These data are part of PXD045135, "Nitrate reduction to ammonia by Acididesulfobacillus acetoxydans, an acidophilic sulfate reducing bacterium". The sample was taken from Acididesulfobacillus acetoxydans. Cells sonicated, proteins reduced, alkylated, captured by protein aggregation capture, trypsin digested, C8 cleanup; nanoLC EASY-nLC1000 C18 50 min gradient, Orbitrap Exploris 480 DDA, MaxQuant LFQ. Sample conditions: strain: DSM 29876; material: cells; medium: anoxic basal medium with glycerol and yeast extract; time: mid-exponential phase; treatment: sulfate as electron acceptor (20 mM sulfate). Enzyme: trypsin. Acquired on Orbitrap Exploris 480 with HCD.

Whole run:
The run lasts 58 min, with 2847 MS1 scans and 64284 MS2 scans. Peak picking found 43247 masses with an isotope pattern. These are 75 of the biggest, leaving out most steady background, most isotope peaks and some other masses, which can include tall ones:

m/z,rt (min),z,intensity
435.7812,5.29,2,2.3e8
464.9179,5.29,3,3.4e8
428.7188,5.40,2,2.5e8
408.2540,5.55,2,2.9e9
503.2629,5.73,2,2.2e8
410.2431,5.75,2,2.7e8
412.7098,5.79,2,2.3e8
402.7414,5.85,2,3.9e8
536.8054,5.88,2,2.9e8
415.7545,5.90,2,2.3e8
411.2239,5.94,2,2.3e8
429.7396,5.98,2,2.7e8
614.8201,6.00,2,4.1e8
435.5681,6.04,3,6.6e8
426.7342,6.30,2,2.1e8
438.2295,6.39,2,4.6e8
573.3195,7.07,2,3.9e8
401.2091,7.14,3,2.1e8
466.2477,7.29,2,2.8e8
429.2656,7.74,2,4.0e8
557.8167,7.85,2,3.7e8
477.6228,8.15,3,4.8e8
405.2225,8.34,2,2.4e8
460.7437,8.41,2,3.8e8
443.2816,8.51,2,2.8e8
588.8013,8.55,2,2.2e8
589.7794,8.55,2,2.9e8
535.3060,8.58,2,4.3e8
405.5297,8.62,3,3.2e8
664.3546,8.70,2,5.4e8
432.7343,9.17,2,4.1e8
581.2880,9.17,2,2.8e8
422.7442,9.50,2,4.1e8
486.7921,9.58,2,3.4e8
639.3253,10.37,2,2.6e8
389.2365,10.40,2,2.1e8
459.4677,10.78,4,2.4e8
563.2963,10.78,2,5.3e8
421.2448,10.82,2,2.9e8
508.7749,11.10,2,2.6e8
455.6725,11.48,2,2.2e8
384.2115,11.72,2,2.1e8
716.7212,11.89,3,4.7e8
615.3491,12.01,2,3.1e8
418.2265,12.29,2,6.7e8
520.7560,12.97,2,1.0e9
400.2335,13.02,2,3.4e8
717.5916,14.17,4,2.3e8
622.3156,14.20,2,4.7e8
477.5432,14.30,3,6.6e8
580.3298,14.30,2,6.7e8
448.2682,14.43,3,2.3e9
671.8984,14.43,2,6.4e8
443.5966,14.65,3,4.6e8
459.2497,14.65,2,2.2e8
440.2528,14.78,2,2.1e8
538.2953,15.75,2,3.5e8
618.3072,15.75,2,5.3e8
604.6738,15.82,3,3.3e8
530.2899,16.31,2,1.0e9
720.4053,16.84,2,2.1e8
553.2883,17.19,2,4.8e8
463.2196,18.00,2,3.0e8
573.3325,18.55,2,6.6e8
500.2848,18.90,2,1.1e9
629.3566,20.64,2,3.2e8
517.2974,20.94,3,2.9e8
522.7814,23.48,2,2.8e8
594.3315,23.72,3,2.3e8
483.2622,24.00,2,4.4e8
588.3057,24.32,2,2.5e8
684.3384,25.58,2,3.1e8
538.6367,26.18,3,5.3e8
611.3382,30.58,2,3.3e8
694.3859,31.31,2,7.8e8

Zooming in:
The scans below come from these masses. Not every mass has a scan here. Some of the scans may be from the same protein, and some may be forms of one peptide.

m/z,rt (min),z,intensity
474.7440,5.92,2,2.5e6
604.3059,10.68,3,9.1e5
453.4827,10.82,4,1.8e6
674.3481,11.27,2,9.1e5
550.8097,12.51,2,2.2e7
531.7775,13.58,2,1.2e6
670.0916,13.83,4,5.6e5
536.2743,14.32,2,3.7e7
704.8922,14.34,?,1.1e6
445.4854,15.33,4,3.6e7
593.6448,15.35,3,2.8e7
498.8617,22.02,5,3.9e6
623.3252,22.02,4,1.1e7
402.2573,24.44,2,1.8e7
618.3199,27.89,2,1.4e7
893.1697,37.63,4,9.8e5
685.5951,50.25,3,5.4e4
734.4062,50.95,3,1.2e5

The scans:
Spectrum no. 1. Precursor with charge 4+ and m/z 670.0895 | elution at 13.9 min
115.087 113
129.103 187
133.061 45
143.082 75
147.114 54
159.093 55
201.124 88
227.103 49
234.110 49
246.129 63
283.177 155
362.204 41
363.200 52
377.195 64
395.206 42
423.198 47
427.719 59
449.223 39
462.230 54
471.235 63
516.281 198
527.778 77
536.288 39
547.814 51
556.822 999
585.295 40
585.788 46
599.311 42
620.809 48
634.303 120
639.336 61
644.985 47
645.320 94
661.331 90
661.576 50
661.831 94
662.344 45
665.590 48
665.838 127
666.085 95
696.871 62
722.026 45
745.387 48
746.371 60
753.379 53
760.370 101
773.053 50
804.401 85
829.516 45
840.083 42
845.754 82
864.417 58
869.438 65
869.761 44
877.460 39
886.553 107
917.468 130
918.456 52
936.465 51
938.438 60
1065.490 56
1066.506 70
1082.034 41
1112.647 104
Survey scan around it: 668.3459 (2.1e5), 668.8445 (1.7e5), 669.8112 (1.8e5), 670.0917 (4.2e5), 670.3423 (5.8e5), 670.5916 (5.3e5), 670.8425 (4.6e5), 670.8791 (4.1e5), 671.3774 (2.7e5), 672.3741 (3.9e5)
Best candidate: AAGYRPHTSWSAPHIKGN[Deamidated]GATPGKTN
Assignment confidence: 0.80
Other candidates: none in contention
Protein: NarG-like domain protein (DEACI_2850, A0A8S0XYH1), if the peptide is right
Peak identities:
115.087 → a_2
133.061 → y_1
143.082 → b_2
159.093 → Imm-W
234.110 → y_2
283.177 → internal-PGK
362.204 → y_3
377.195 → b_7²⁺
423.198 → internal-PHTS
427.719 → b_8²⁺
462.230 → b_9-H2O²⁺
471.235 → b_9²⁺
516.281 → y_5
599.311 → y_6-H2O
634.303 → b_12-H2O²⁺
639.336 → y_13-H2O²⁺
644.985 → b_18³⁺
645.320 → b_18³⁺ M+1
665.590 → precursor-H2O⁴⁺
665.838 → precursor-NH3⁴⁺
666.085 → precursor-NH3⁴⁺ M+1
696.871 → y_14²⁺
745.387 → y_8
753.379 → b_7
760.370 → b_14²⁺
845.754 → y_24³⁺
869.438 → y_25³⁺

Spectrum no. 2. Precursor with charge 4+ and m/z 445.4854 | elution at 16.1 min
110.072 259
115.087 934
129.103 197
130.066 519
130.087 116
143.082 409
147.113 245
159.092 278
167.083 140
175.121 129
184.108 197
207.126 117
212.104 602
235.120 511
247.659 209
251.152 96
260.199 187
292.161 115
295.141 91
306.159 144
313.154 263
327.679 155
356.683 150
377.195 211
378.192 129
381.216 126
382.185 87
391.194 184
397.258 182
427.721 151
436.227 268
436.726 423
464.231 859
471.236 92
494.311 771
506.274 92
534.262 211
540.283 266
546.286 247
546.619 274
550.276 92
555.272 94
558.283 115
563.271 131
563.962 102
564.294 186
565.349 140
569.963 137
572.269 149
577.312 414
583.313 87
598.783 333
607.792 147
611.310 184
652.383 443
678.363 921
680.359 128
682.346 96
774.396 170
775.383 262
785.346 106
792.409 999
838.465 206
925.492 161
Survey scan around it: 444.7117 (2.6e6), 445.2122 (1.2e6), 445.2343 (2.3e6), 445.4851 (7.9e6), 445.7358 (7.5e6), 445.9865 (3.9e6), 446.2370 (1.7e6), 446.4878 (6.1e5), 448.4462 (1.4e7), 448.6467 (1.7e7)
Best candidate: AAGYRPHTSWSAPHIK
Assignment confidence: 0.99
Other candidates: none in contention
Protein: NarG-like domain protein (DEACI_2850, A0A8S0XYH1)
Peak identities:
110.072 → Imm-H
115.087 → a_2
129.103 → y_1-H2O
130.087 → y_1-NH3
143.082 → b_2
147.113 → y_1
159.092 → Imm-W
247.659 → y_4²⁺
260.199 → y_2
306.159 → internal-APH
377.195 → b_7²⁺
397.258 → y_3
427.721 → b_8²⁺
471.236 → b_9²⁺
494.311 → y_4
546.286 → y_14³⁺
546.619 → y_14³⁺ M+1
555.272 → b_10-H2O²⁺
565.349 → y_5
569.963 → y_15³⁺
598.783 → b_11-H2O²⁺
607.792 → b_11²⁺
652.383 → y_6
838.465 → y_7
925.492 → y_8

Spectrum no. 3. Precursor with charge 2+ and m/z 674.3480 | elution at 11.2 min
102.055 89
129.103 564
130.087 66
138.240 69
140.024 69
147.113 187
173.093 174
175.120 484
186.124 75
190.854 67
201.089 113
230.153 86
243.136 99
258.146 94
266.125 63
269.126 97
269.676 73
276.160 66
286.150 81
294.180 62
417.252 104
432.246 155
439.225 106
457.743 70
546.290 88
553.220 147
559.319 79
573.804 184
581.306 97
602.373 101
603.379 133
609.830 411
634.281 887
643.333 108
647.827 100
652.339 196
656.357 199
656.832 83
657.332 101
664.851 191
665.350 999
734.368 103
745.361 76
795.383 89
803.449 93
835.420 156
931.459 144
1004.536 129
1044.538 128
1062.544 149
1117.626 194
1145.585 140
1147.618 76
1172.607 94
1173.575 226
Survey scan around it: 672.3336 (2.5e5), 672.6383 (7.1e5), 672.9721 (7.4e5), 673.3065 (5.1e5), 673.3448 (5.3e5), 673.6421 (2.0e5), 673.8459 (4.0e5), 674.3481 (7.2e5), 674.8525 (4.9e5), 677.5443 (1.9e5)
Best candidate: ERNLTSTELER
Assignment confidence: 0.99
Other candidates: none in contention
Protein: Six-hairpin glycosidase (DEACI_2447, A0A8S0W3K3)
Peak identities:
102.055 → a_1
175.120 → y_1
269.126 → b_2-NH3
286.150 → b_2
417.252 → y_3
546.290 → y_4
609.830 → y_10²⁺
665.350 → precursor-H2O²⁺
734.368 → y_6
835.420 → y_7
931.459 → b_8
1044.538 → b_9
1062.544 → y_9
1145.585 → a_10
1173.575 → b_10

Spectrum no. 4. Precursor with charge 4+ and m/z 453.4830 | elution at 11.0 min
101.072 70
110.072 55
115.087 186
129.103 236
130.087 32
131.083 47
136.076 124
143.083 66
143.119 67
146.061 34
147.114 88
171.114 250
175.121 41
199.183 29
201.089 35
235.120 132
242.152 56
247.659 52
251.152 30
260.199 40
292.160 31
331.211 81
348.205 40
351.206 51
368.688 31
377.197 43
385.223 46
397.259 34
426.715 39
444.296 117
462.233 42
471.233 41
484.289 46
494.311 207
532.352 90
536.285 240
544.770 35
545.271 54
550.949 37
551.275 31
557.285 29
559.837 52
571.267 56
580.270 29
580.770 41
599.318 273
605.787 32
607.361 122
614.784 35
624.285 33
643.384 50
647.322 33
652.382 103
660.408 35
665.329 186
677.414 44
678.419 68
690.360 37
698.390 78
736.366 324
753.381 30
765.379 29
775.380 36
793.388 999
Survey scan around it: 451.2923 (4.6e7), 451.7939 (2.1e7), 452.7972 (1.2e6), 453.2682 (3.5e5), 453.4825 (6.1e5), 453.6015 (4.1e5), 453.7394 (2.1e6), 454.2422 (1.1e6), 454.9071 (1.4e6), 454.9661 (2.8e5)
Compared with scan 2, this peptide measures about 31.99 Da heavier. Recurring here: that scan's b_7²⁺, b_9²⁺, y_1, y_2, y_3, y_4, y_4²⁺ and y_6.
Best candidate: AAGYRPHTSW[Dioxidation]SAPHIK
Assignment confidence: 0.90
Other candidates: none in contention
Protein: NarG-like domain protein (DEACI_2850, A0A8S0XYH1)
Peak identities:
110.072 → Imm-H
115.087 → a_2
129.103 → y_1-H2O
130.087 → y_1-NH3
136.076 → Imm-Y
143.083 → b_2
147.114 → y_1
247.659 → y_4²⁺
260.199 → y_2
348.205 → internal-PHI
377.197 → b_7²⁺
397.259 → y_3
462.233 → b_9-H2O²⁺
471.233 → b_9²⁺
494.311 → y_4
571.267 → b_10-H2O²⁺
580.270 → b_10²⁺
580.770 → b_10²⁺ M+1
614.784 → b_11-H2O²⁺
652.382 → y_6
753.381 → b_7

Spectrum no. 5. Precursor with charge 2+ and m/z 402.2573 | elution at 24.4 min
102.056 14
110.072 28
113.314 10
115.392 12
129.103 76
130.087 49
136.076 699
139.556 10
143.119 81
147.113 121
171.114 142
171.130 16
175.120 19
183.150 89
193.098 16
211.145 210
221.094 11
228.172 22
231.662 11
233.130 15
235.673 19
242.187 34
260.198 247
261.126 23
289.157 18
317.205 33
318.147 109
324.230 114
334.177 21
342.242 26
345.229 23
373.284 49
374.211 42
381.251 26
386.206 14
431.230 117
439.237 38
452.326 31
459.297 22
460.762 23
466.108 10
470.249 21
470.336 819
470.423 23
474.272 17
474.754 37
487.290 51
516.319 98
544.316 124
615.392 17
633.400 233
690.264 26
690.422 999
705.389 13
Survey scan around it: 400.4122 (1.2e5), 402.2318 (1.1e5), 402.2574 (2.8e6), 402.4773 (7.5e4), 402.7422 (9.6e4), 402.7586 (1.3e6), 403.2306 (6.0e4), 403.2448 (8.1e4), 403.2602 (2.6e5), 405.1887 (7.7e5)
Best candidate: LGYPLLK
Assignment confidence: 0.99
Other candidates: none in contention
Protein: Glycine--tRNA ligase alpha subunit (glyQ, A0A8S0WRR2)
Peak identities:
129.103 → y_1-H2O
130.087 → y_1-NH3
136.076 → Imm-Y
143.119 → a_2
147.113 → y_1
171.114 → b_2
183.150 → internal-PL-CO
193.098 → internal-GY-CO
211.145 → internal-PL
221.094 → internal-GY
233.130 → internal-YP-CO
235.673 → y_4²⁺
242.187 → y_2-H2O
260.198 → y_2
261.126 → internal-YP
317.205 → y_5²⁺
318.147 → internal-GYP
324.230 → internal-PLL
334.177 → b_3
373.284 → y_3
374.211 → internal-YPL
431.230 → b_4
452.326 → y_4-H2O
470.336 → y_4
487.290 → internal-YPLL
516.319 → a_5
544.316 → b_5
633.400 → y_5
690.422 → y_6

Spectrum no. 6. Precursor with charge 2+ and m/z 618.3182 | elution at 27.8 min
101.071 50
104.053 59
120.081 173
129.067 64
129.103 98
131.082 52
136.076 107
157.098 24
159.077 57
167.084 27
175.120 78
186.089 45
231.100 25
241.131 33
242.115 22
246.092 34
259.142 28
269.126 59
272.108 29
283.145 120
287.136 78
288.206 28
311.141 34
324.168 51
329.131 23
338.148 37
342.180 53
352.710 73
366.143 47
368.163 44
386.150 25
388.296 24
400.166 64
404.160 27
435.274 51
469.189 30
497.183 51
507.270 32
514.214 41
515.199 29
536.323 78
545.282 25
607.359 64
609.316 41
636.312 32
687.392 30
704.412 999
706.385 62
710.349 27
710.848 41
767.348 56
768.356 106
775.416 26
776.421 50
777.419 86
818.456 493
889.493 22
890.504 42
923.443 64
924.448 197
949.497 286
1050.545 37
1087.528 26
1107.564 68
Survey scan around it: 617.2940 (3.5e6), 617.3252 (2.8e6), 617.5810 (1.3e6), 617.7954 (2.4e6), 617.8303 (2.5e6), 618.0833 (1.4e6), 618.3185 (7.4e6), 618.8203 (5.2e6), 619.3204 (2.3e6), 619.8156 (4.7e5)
Best candidate: GAGTMNPATFLR
Assignment confidence: 0.99
Other candidates: none in contention
Protein: Glycine--tRNA ligase alpha subunit (glyQ, A0A8S0WRR2)
Peak identities:
101.071 → a_2
104.053 → Imm-M
120.081 → Imm-F
129.067 → b_2
131.082 → internal-GT-CO
159.077 → internal-GT
175.120 → y_1
186.089 → b_3
246.092 → internal-MN
259.142 → a_4
269.126 → b_4-H2O
287.136 → b_4
288.206 → y_2
352.710 → y_6²⁺
400.166 → b_5-H2O
404.160 → internal-GTMN
435.274 → y_3
514.214 → b_6-H2O
515.199 → b_6-NH3
536.323 → y_4
545.282 → y_10-H2O²⁺
607.359 → y_5
609.316 → precursor-H2O²⁺
687.392 → y_6-NH3
704.412 → y_6
818.456 → y_7
949.497 → y_8
1050.545 → y_9
1107.564 → y_10
Looks chimeric with: FYGVMEGQFR, charge 2, m/z 617.29; its peaks: b_2 311.141, b_3 368.163, y_4 507.270, y_5 636.312, y_8 923.443

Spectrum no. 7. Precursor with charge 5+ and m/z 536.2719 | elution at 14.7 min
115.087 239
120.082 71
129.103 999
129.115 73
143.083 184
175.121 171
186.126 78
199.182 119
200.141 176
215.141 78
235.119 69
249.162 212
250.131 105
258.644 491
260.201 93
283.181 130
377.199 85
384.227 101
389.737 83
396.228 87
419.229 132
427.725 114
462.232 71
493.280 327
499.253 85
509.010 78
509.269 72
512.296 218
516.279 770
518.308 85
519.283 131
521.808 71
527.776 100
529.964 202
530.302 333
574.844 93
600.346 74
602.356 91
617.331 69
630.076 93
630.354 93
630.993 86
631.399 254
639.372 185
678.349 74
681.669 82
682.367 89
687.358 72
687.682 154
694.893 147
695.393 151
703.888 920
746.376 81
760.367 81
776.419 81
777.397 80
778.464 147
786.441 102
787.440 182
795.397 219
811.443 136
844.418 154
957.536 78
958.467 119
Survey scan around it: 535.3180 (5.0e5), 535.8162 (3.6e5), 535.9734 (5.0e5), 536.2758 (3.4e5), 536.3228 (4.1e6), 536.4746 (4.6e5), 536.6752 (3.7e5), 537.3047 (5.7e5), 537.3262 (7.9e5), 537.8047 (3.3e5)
Compared with scan 2, the neutral mass is about 898.41 Da heavier. Recurring here: that scan's b_2, b_7²⁺ and b_8²⁺.
Best candidate: AAGYRPHTSWSAPHIKGN[Deamidated]GATPGKTN
Assignment confidence: 0.85
Other candidates: none in contention
Protein: NarG-like domain protein (DEACI_2850, A0A8S0XYH1)
Peak identities:
115.087 → a_2
129.115 → Imm-R
143.083 → b_2
250.131 → y_5-NH3²⁺
258.644 → y_5²⁺
283.181 → internal-PGK
377.199 → b_7²⁺
384.227 → internal-TPGK
419.229 → y_4
427.725 → b_8²⁺
462.232 → b_9-H2O²⁺
499.253 → y_5-NH3
516.279 → y_5
617.331 → y_6
687.682 → b_20³⁺
760.367 → b_14²⁺
958.467 → b_18-NH3²⁺

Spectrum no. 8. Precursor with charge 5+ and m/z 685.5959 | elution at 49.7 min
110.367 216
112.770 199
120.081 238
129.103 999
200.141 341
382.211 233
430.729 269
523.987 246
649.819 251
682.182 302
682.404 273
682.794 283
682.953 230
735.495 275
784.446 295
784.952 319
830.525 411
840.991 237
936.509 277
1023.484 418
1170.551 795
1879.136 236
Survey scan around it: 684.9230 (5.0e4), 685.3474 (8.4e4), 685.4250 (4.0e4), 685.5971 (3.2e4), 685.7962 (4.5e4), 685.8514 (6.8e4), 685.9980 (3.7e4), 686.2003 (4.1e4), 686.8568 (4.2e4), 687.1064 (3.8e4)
Best candidate: unidentified

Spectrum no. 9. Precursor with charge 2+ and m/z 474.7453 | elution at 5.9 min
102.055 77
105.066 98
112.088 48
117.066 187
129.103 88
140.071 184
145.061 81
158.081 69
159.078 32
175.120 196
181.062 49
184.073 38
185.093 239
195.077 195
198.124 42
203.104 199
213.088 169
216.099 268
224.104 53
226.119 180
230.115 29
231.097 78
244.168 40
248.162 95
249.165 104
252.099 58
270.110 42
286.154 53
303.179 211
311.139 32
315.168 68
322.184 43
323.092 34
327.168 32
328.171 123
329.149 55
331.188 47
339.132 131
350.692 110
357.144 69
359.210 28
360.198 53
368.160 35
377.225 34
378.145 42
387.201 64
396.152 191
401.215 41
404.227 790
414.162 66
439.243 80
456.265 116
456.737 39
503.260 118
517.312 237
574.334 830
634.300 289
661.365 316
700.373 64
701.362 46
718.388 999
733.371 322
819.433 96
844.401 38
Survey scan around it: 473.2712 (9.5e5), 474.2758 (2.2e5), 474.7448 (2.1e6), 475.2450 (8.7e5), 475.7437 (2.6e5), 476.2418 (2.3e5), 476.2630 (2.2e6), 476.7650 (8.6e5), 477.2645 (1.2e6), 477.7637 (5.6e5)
Best candidate: ETGSGLTQR
Assignment confidence: 0.99
Other candidates: none in contention
Protein: Ribonuclease 3 (rnc, A0A8S0VY80)
Peak identities:
102.055 → a_1
112.088 → Imm-R-NH3
117.066 → internal-GS-CO
145.061 → internal-GS
159.078 → internal-TG
175.120 → y_1
203.104 → a_2
213.088 → b_2-H2O
230.115 → internal-TQ
231.097 → b_2
270.110 → b_3-H2O
286.154 → y_2-NH3
303.179 → y_2
315.168 → internal-GSGL
322.184 → y_6-H2O²⁺
331.188 → y_6²⁺
350.692 → y_7-H2O²⁺
357.144 → b_4-H2O
387.201 → y_3-NH3
401.215 → y_8-H2O²⁺
404.227 → y_3
414.162 → b_5-H2O
517.312 → y_4
574.334 → y_5
661.365 → y_6
700.373 → y_7-H2O
701.362 → y_7-NH3
718.388 → y_7
819.433 → y_8

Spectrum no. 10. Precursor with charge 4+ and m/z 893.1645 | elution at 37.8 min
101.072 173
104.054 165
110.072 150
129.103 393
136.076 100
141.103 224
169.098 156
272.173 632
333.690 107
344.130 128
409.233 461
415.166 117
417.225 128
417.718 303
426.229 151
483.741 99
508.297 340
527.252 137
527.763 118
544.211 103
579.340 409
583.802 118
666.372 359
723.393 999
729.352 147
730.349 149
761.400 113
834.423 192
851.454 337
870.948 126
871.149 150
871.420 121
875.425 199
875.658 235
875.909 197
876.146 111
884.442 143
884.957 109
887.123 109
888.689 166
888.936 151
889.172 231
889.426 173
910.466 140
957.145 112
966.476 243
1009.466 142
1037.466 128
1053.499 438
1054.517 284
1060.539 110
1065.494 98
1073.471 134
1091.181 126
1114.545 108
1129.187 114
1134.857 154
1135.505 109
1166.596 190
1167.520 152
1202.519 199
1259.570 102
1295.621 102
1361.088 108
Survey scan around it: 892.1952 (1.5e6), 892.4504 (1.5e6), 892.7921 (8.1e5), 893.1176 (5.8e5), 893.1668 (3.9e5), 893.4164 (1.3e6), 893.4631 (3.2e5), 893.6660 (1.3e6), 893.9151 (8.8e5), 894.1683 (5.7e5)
Best candidate: unassigned

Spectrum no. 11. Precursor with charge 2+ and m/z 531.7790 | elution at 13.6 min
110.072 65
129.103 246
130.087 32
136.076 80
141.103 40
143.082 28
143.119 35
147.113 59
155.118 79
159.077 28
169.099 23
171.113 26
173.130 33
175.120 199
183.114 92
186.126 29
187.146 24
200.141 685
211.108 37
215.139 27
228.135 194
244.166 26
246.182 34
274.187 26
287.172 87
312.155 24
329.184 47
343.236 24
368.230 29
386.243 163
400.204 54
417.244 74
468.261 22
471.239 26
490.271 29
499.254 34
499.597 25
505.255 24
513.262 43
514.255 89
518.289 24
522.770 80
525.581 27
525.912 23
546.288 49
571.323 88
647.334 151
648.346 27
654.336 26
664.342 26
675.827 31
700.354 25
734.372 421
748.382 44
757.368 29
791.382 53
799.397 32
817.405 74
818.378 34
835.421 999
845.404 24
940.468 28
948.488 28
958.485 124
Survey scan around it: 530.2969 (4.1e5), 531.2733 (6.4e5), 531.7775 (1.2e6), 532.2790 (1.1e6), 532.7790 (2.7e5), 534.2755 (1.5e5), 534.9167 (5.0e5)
Compared with scan 3, the neutral mass is about 285.14 Da lighter. Shared peaks include scan 3's y_1, y_3, y_4, y_6 and y_7.
Best candidate: NLTSTELER
Assignment confidence: 0.99
Other candidates: none in contention
Protein: Six-hairpin glycosidase (DEACI_2447, A0A8S0W3K3)
Peak identities:
175.120 → y_1
187.146 → internal-LT-CO
200.141 → a_2
211.108 → b_2-NH3
215.139 → internal-LT
228.135 → b_2
312.155 → b_3-NH3
329.184 → b_3
417.244 → y_3
499.254 → b_5-H2O
522.770 → precursor-H2O²⁺
546.288 → y_4
647.334 → y_5
734.372 → y_6
817.405 → y_7-H2O
835.421 → y_7

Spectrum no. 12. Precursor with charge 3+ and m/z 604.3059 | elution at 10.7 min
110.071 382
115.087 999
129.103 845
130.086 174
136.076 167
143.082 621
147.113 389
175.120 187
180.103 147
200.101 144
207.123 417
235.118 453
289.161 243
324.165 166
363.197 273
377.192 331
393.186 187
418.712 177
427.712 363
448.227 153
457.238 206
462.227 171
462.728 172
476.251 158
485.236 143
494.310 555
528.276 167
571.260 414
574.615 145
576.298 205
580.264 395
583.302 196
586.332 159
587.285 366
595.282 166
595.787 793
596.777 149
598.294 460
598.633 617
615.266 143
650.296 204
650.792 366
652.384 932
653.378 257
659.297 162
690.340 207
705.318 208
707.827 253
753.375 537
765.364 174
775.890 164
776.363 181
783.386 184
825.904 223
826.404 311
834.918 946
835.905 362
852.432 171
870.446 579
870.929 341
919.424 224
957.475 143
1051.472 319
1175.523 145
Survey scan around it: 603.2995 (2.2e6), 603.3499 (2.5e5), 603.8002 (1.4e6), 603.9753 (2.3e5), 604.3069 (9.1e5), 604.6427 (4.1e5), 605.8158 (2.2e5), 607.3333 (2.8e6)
Same neutral mass as scan 4, in a different charge state and at about the same time. The peaks in common include that scan's b_2, b_7, b_7²⁺, b_10²⁺, y_1, y_4 and y_6.
Best candidate: AAGYRPHTSW[Dioxidation]SAPHIK
Assignment confidence: 0.90
Other candidates: none in contention
Protein: NarG-like domain protein (DEACI_2850, A0A8S0XYH1)
Peak identities:
110.071 → Imm-H
115.087 → a_2
129.103 → y_1-H2O
130.086 → y_1-NH3
136.076 → Imm-Y
143.082 → b_2
147.113 → y_1
200.101 → b_3
207.123 → internal-PH-CO
235.118 → internal-PH
377.192 → b_7²⁺
393.186 → internal-SAPH
418.712 → b_8-H2O²⁺
427.712 → b_8²⁺
448.227 → internal-AGYR
462.227 → b_9-H2O²⁺
462.728 → b_9-NH3²⁺
494.310 → y_4
571.260 → b_10-H2O²⁺
580.264 → b_10²⁺
598.294 → y_10²⁺
598.633 → precursor-NH3³⁺
615.266 → b_11-NH3²⁺
650.296 → b_12-H2O²⁺
650.792 → b_12-NH3²⁺
652.384 → y_6
659.297 → b_12²⁺
707.827 → b_13²⁺
753.375 → b_7
776.363 → b_14²⁺
825.904 → y_14-H2O²⁺
826.404 → y_14-NH3²⁺
834.918 → y_14²⁺
852.432 → y_7-H2O
870.446 → y_7
957.475 → y_8

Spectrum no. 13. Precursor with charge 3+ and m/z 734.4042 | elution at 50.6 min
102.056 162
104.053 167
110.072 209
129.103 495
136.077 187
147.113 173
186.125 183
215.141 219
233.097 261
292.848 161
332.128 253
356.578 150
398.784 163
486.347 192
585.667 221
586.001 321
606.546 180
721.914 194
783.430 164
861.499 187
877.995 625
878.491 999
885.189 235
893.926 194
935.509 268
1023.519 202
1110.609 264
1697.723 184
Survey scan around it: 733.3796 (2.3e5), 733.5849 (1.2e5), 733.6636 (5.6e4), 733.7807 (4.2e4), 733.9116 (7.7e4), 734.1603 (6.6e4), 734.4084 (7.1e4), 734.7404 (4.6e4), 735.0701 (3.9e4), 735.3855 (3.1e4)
Best candidate: unassigned

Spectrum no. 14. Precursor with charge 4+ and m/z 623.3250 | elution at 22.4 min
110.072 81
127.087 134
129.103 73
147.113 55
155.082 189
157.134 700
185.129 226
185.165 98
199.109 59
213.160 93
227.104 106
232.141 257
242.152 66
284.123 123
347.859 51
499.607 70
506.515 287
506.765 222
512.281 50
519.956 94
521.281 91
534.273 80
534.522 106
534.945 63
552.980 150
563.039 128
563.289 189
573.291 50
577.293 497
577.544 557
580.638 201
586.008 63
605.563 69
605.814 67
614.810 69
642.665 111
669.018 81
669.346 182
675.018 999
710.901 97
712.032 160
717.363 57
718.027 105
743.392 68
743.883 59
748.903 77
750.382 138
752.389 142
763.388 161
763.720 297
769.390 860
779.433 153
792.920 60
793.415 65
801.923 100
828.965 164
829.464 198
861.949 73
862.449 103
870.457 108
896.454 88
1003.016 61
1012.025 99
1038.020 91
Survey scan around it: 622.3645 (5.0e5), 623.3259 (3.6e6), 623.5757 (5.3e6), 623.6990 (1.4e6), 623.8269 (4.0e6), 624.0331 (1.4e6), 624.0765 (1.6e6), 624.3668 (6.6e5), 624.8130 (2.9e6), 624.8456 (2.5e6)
Best candidate: ALGPEPWHVAYVEPSRRPTDGR
Assignment confidence: 0.90
Other candidates: none in contention
Protein: Glycine--tRNA ligase alpha subunit (glyQ, A0A8S0WRR2)
Peak identities:
110.072 → Imm-H
127.087 → internal-GP-CO
155.082 → internal-GP
157.134 → a_2
185.129 → b_2
199.109 → internal-PT
227.104 → internal-PE
232.141 → y_2
242.152 → b_3
284.123 → internal-GPE
347.859 → y_9³⁺
512.281 → y_9-H2O²⁺
521.281 → y_9²⁺
563.039 → y_19⁴⁺
563.289 → y_19⁴⁺ M+1
577.293 → y_10-NH3²⁺
580.638 → y_15³⁺
605.563 → y_21⁴⁺
605.814 → y_21⁴⁺ M+1
642.665 → y_16³⁺
675.018 → y_17³⁺
718.027 → y_18³⁺
743.392 → y_13-H2O²⁺
743.883 → y_13-NH3²⁺
750.382 → y_19³⁺
752.389 → y_13²⁺
769.390 → y_20³⁺
792.920 → y_14-H2O²⁺
793.415 → y_14-NH3²⁺
801.923 → y_14²⁺
861.949 → y_15-NH3²⁺
862.449 → y_15-NH3²⁺ M+1
870.457 → y_15²⁺
1003.016 → y_17-H2O²⁺
1012.025 → y_17²⁺

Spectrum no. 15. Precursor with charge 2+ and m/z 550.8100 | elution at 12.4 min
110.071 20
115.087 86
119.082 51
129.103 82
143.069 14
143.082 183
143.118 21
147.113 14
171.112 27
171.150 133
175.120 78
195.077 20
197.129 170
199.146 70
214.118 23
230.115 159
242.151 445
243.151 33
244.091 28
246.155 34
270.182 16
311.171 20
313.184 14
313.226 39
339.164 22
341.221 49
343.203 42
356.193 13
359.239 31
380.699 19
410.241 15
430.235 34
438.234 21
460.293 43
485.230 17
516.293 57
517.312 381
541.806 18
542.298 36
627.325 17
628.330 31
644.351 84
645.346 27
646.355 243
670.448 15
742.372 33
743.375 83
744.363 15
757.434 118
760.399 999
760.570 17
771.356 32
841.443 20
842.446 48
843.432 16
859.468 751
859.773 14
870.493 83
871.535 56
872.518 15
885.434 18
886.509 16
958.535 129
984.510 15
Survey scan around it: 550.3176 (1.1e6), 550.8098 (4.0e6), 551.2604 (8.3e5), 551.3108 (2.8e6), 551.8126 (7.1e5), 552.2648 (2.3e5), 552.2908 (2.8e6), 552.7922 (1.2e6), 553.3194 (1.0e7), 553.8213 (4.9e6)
Best candidate: AAVVNEGTLAR
Assignment confidence: 0.99
Other candidates: none in contention
Protein: Ribonuclease 3 (rnc, A0A8S0VY80)
Peak identities:
115.087 → a_2
143.082 → b_2
143.118 → internal-AV-CO
171.112 → internal-AV
171.150 → internal-VV-CO
175.120 → y_1
199.146 → internal-VV
214.118 → internal-VN
242.151 → b_3
246.155 → y_2
270.182 → internal-AVV
313.226 → a_4
341.221 → b_4
359.239 → y_3
380.699 → y_7²⁺
430.235 → y_8²⁺
438.234 → b_5-NH3
460.293 → y_4
517.312 → y_5
541.806 → precursor-H2O²⁺
542.298 → precursor-NH3²⁺
646.355 → y_6
742.372 → b_8
743.375 → y_7-NH3
760.399 → y_7
842.446 → y_8-NH3
859.468 → y_8
958.535 → y_9

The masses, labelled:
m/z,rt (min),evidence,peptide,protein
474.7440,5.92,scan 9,ETGSGLTQR,rnc
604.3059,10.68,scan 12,AAGYRPHTSW[Dioxidation]SAPHIK,NarG-like domain protein (A0A8S0XYH1)
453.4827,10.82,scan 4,AAGYRPHTSW[Dioxidation]SAPHIK,NarG-like domain protein (A0A8S0XYH1)
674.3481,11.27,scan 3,ERNLTSTELER,Six-hairpin glycosidase (A0A8S0W3K3)
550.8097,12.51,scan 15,AAVVNEGTLAR,rnc
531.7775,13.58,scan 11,NLTSTELER,Six-hairpin glycosidase (A0A8S0W3K3)
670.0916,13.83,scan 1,AAGYRPHTSWSAPHIKGN[Deamidated]GATPGKTN (uncertain),"NarG-like domain protein (A0A8S0XYH1), if the peptide is right"
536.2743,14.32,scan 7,AAGYRPHTSWSAPHIKGN[Deamidated]GATPGKTN,NarG-like domain protein (A0A8S0XYH1)
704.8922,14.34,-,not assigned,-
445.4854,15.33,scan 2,AAGYRPHTSWSAPHIK,NarG-like domain protein (A0A8S0XYH1)
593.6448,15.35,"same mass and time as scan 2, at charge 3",AAGYRPHTSWSAPHIK,NarG-like domain protein (A0A8S0XYH1)
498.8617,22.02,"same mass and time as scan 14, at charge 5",ALGPEPWHVAYVEPSRRPTDGR,glyQ
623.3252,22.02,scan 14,ALGPEPWHVAYVEPSRRPTDGR,glyQ
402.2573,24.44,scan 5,LGYPLLK,glyQ
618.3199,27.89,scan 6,GAGTMNPATFLR,glyQ
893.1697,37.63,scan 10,not assigned,-
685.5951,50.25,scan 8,not assigned,-
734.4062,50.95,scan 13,not assigned,-

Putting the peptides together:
- Scans 2, 4, 7 and 12: 2 peptides of NarG-like domain protein (DEACI_2850, A0A8S0XYH1). These scans cover residues 274-299 of its 299 residues. Scan 1 may belong here too.
- Scans 3 and 11: 2 peptides of Six-hairpin glycosidase (DEACI_2447, A0A8S0W3K3). These scans cover residues 344-354 of its 649 residues.
- Scans 5, 6 and 14: 3 peptides of Glycine--tRNA ligase alpha subunit (glyQ, A0A8S0WRR2). These scans cover residues 75-108 and 327-333 of its 343 residues.
- Scans 9 and 15: 2 peptides of Ribonuclease 3 (rnc, A0A8S0VY80). These scans cover residues 24-32 and 100-110 of its 253 residues.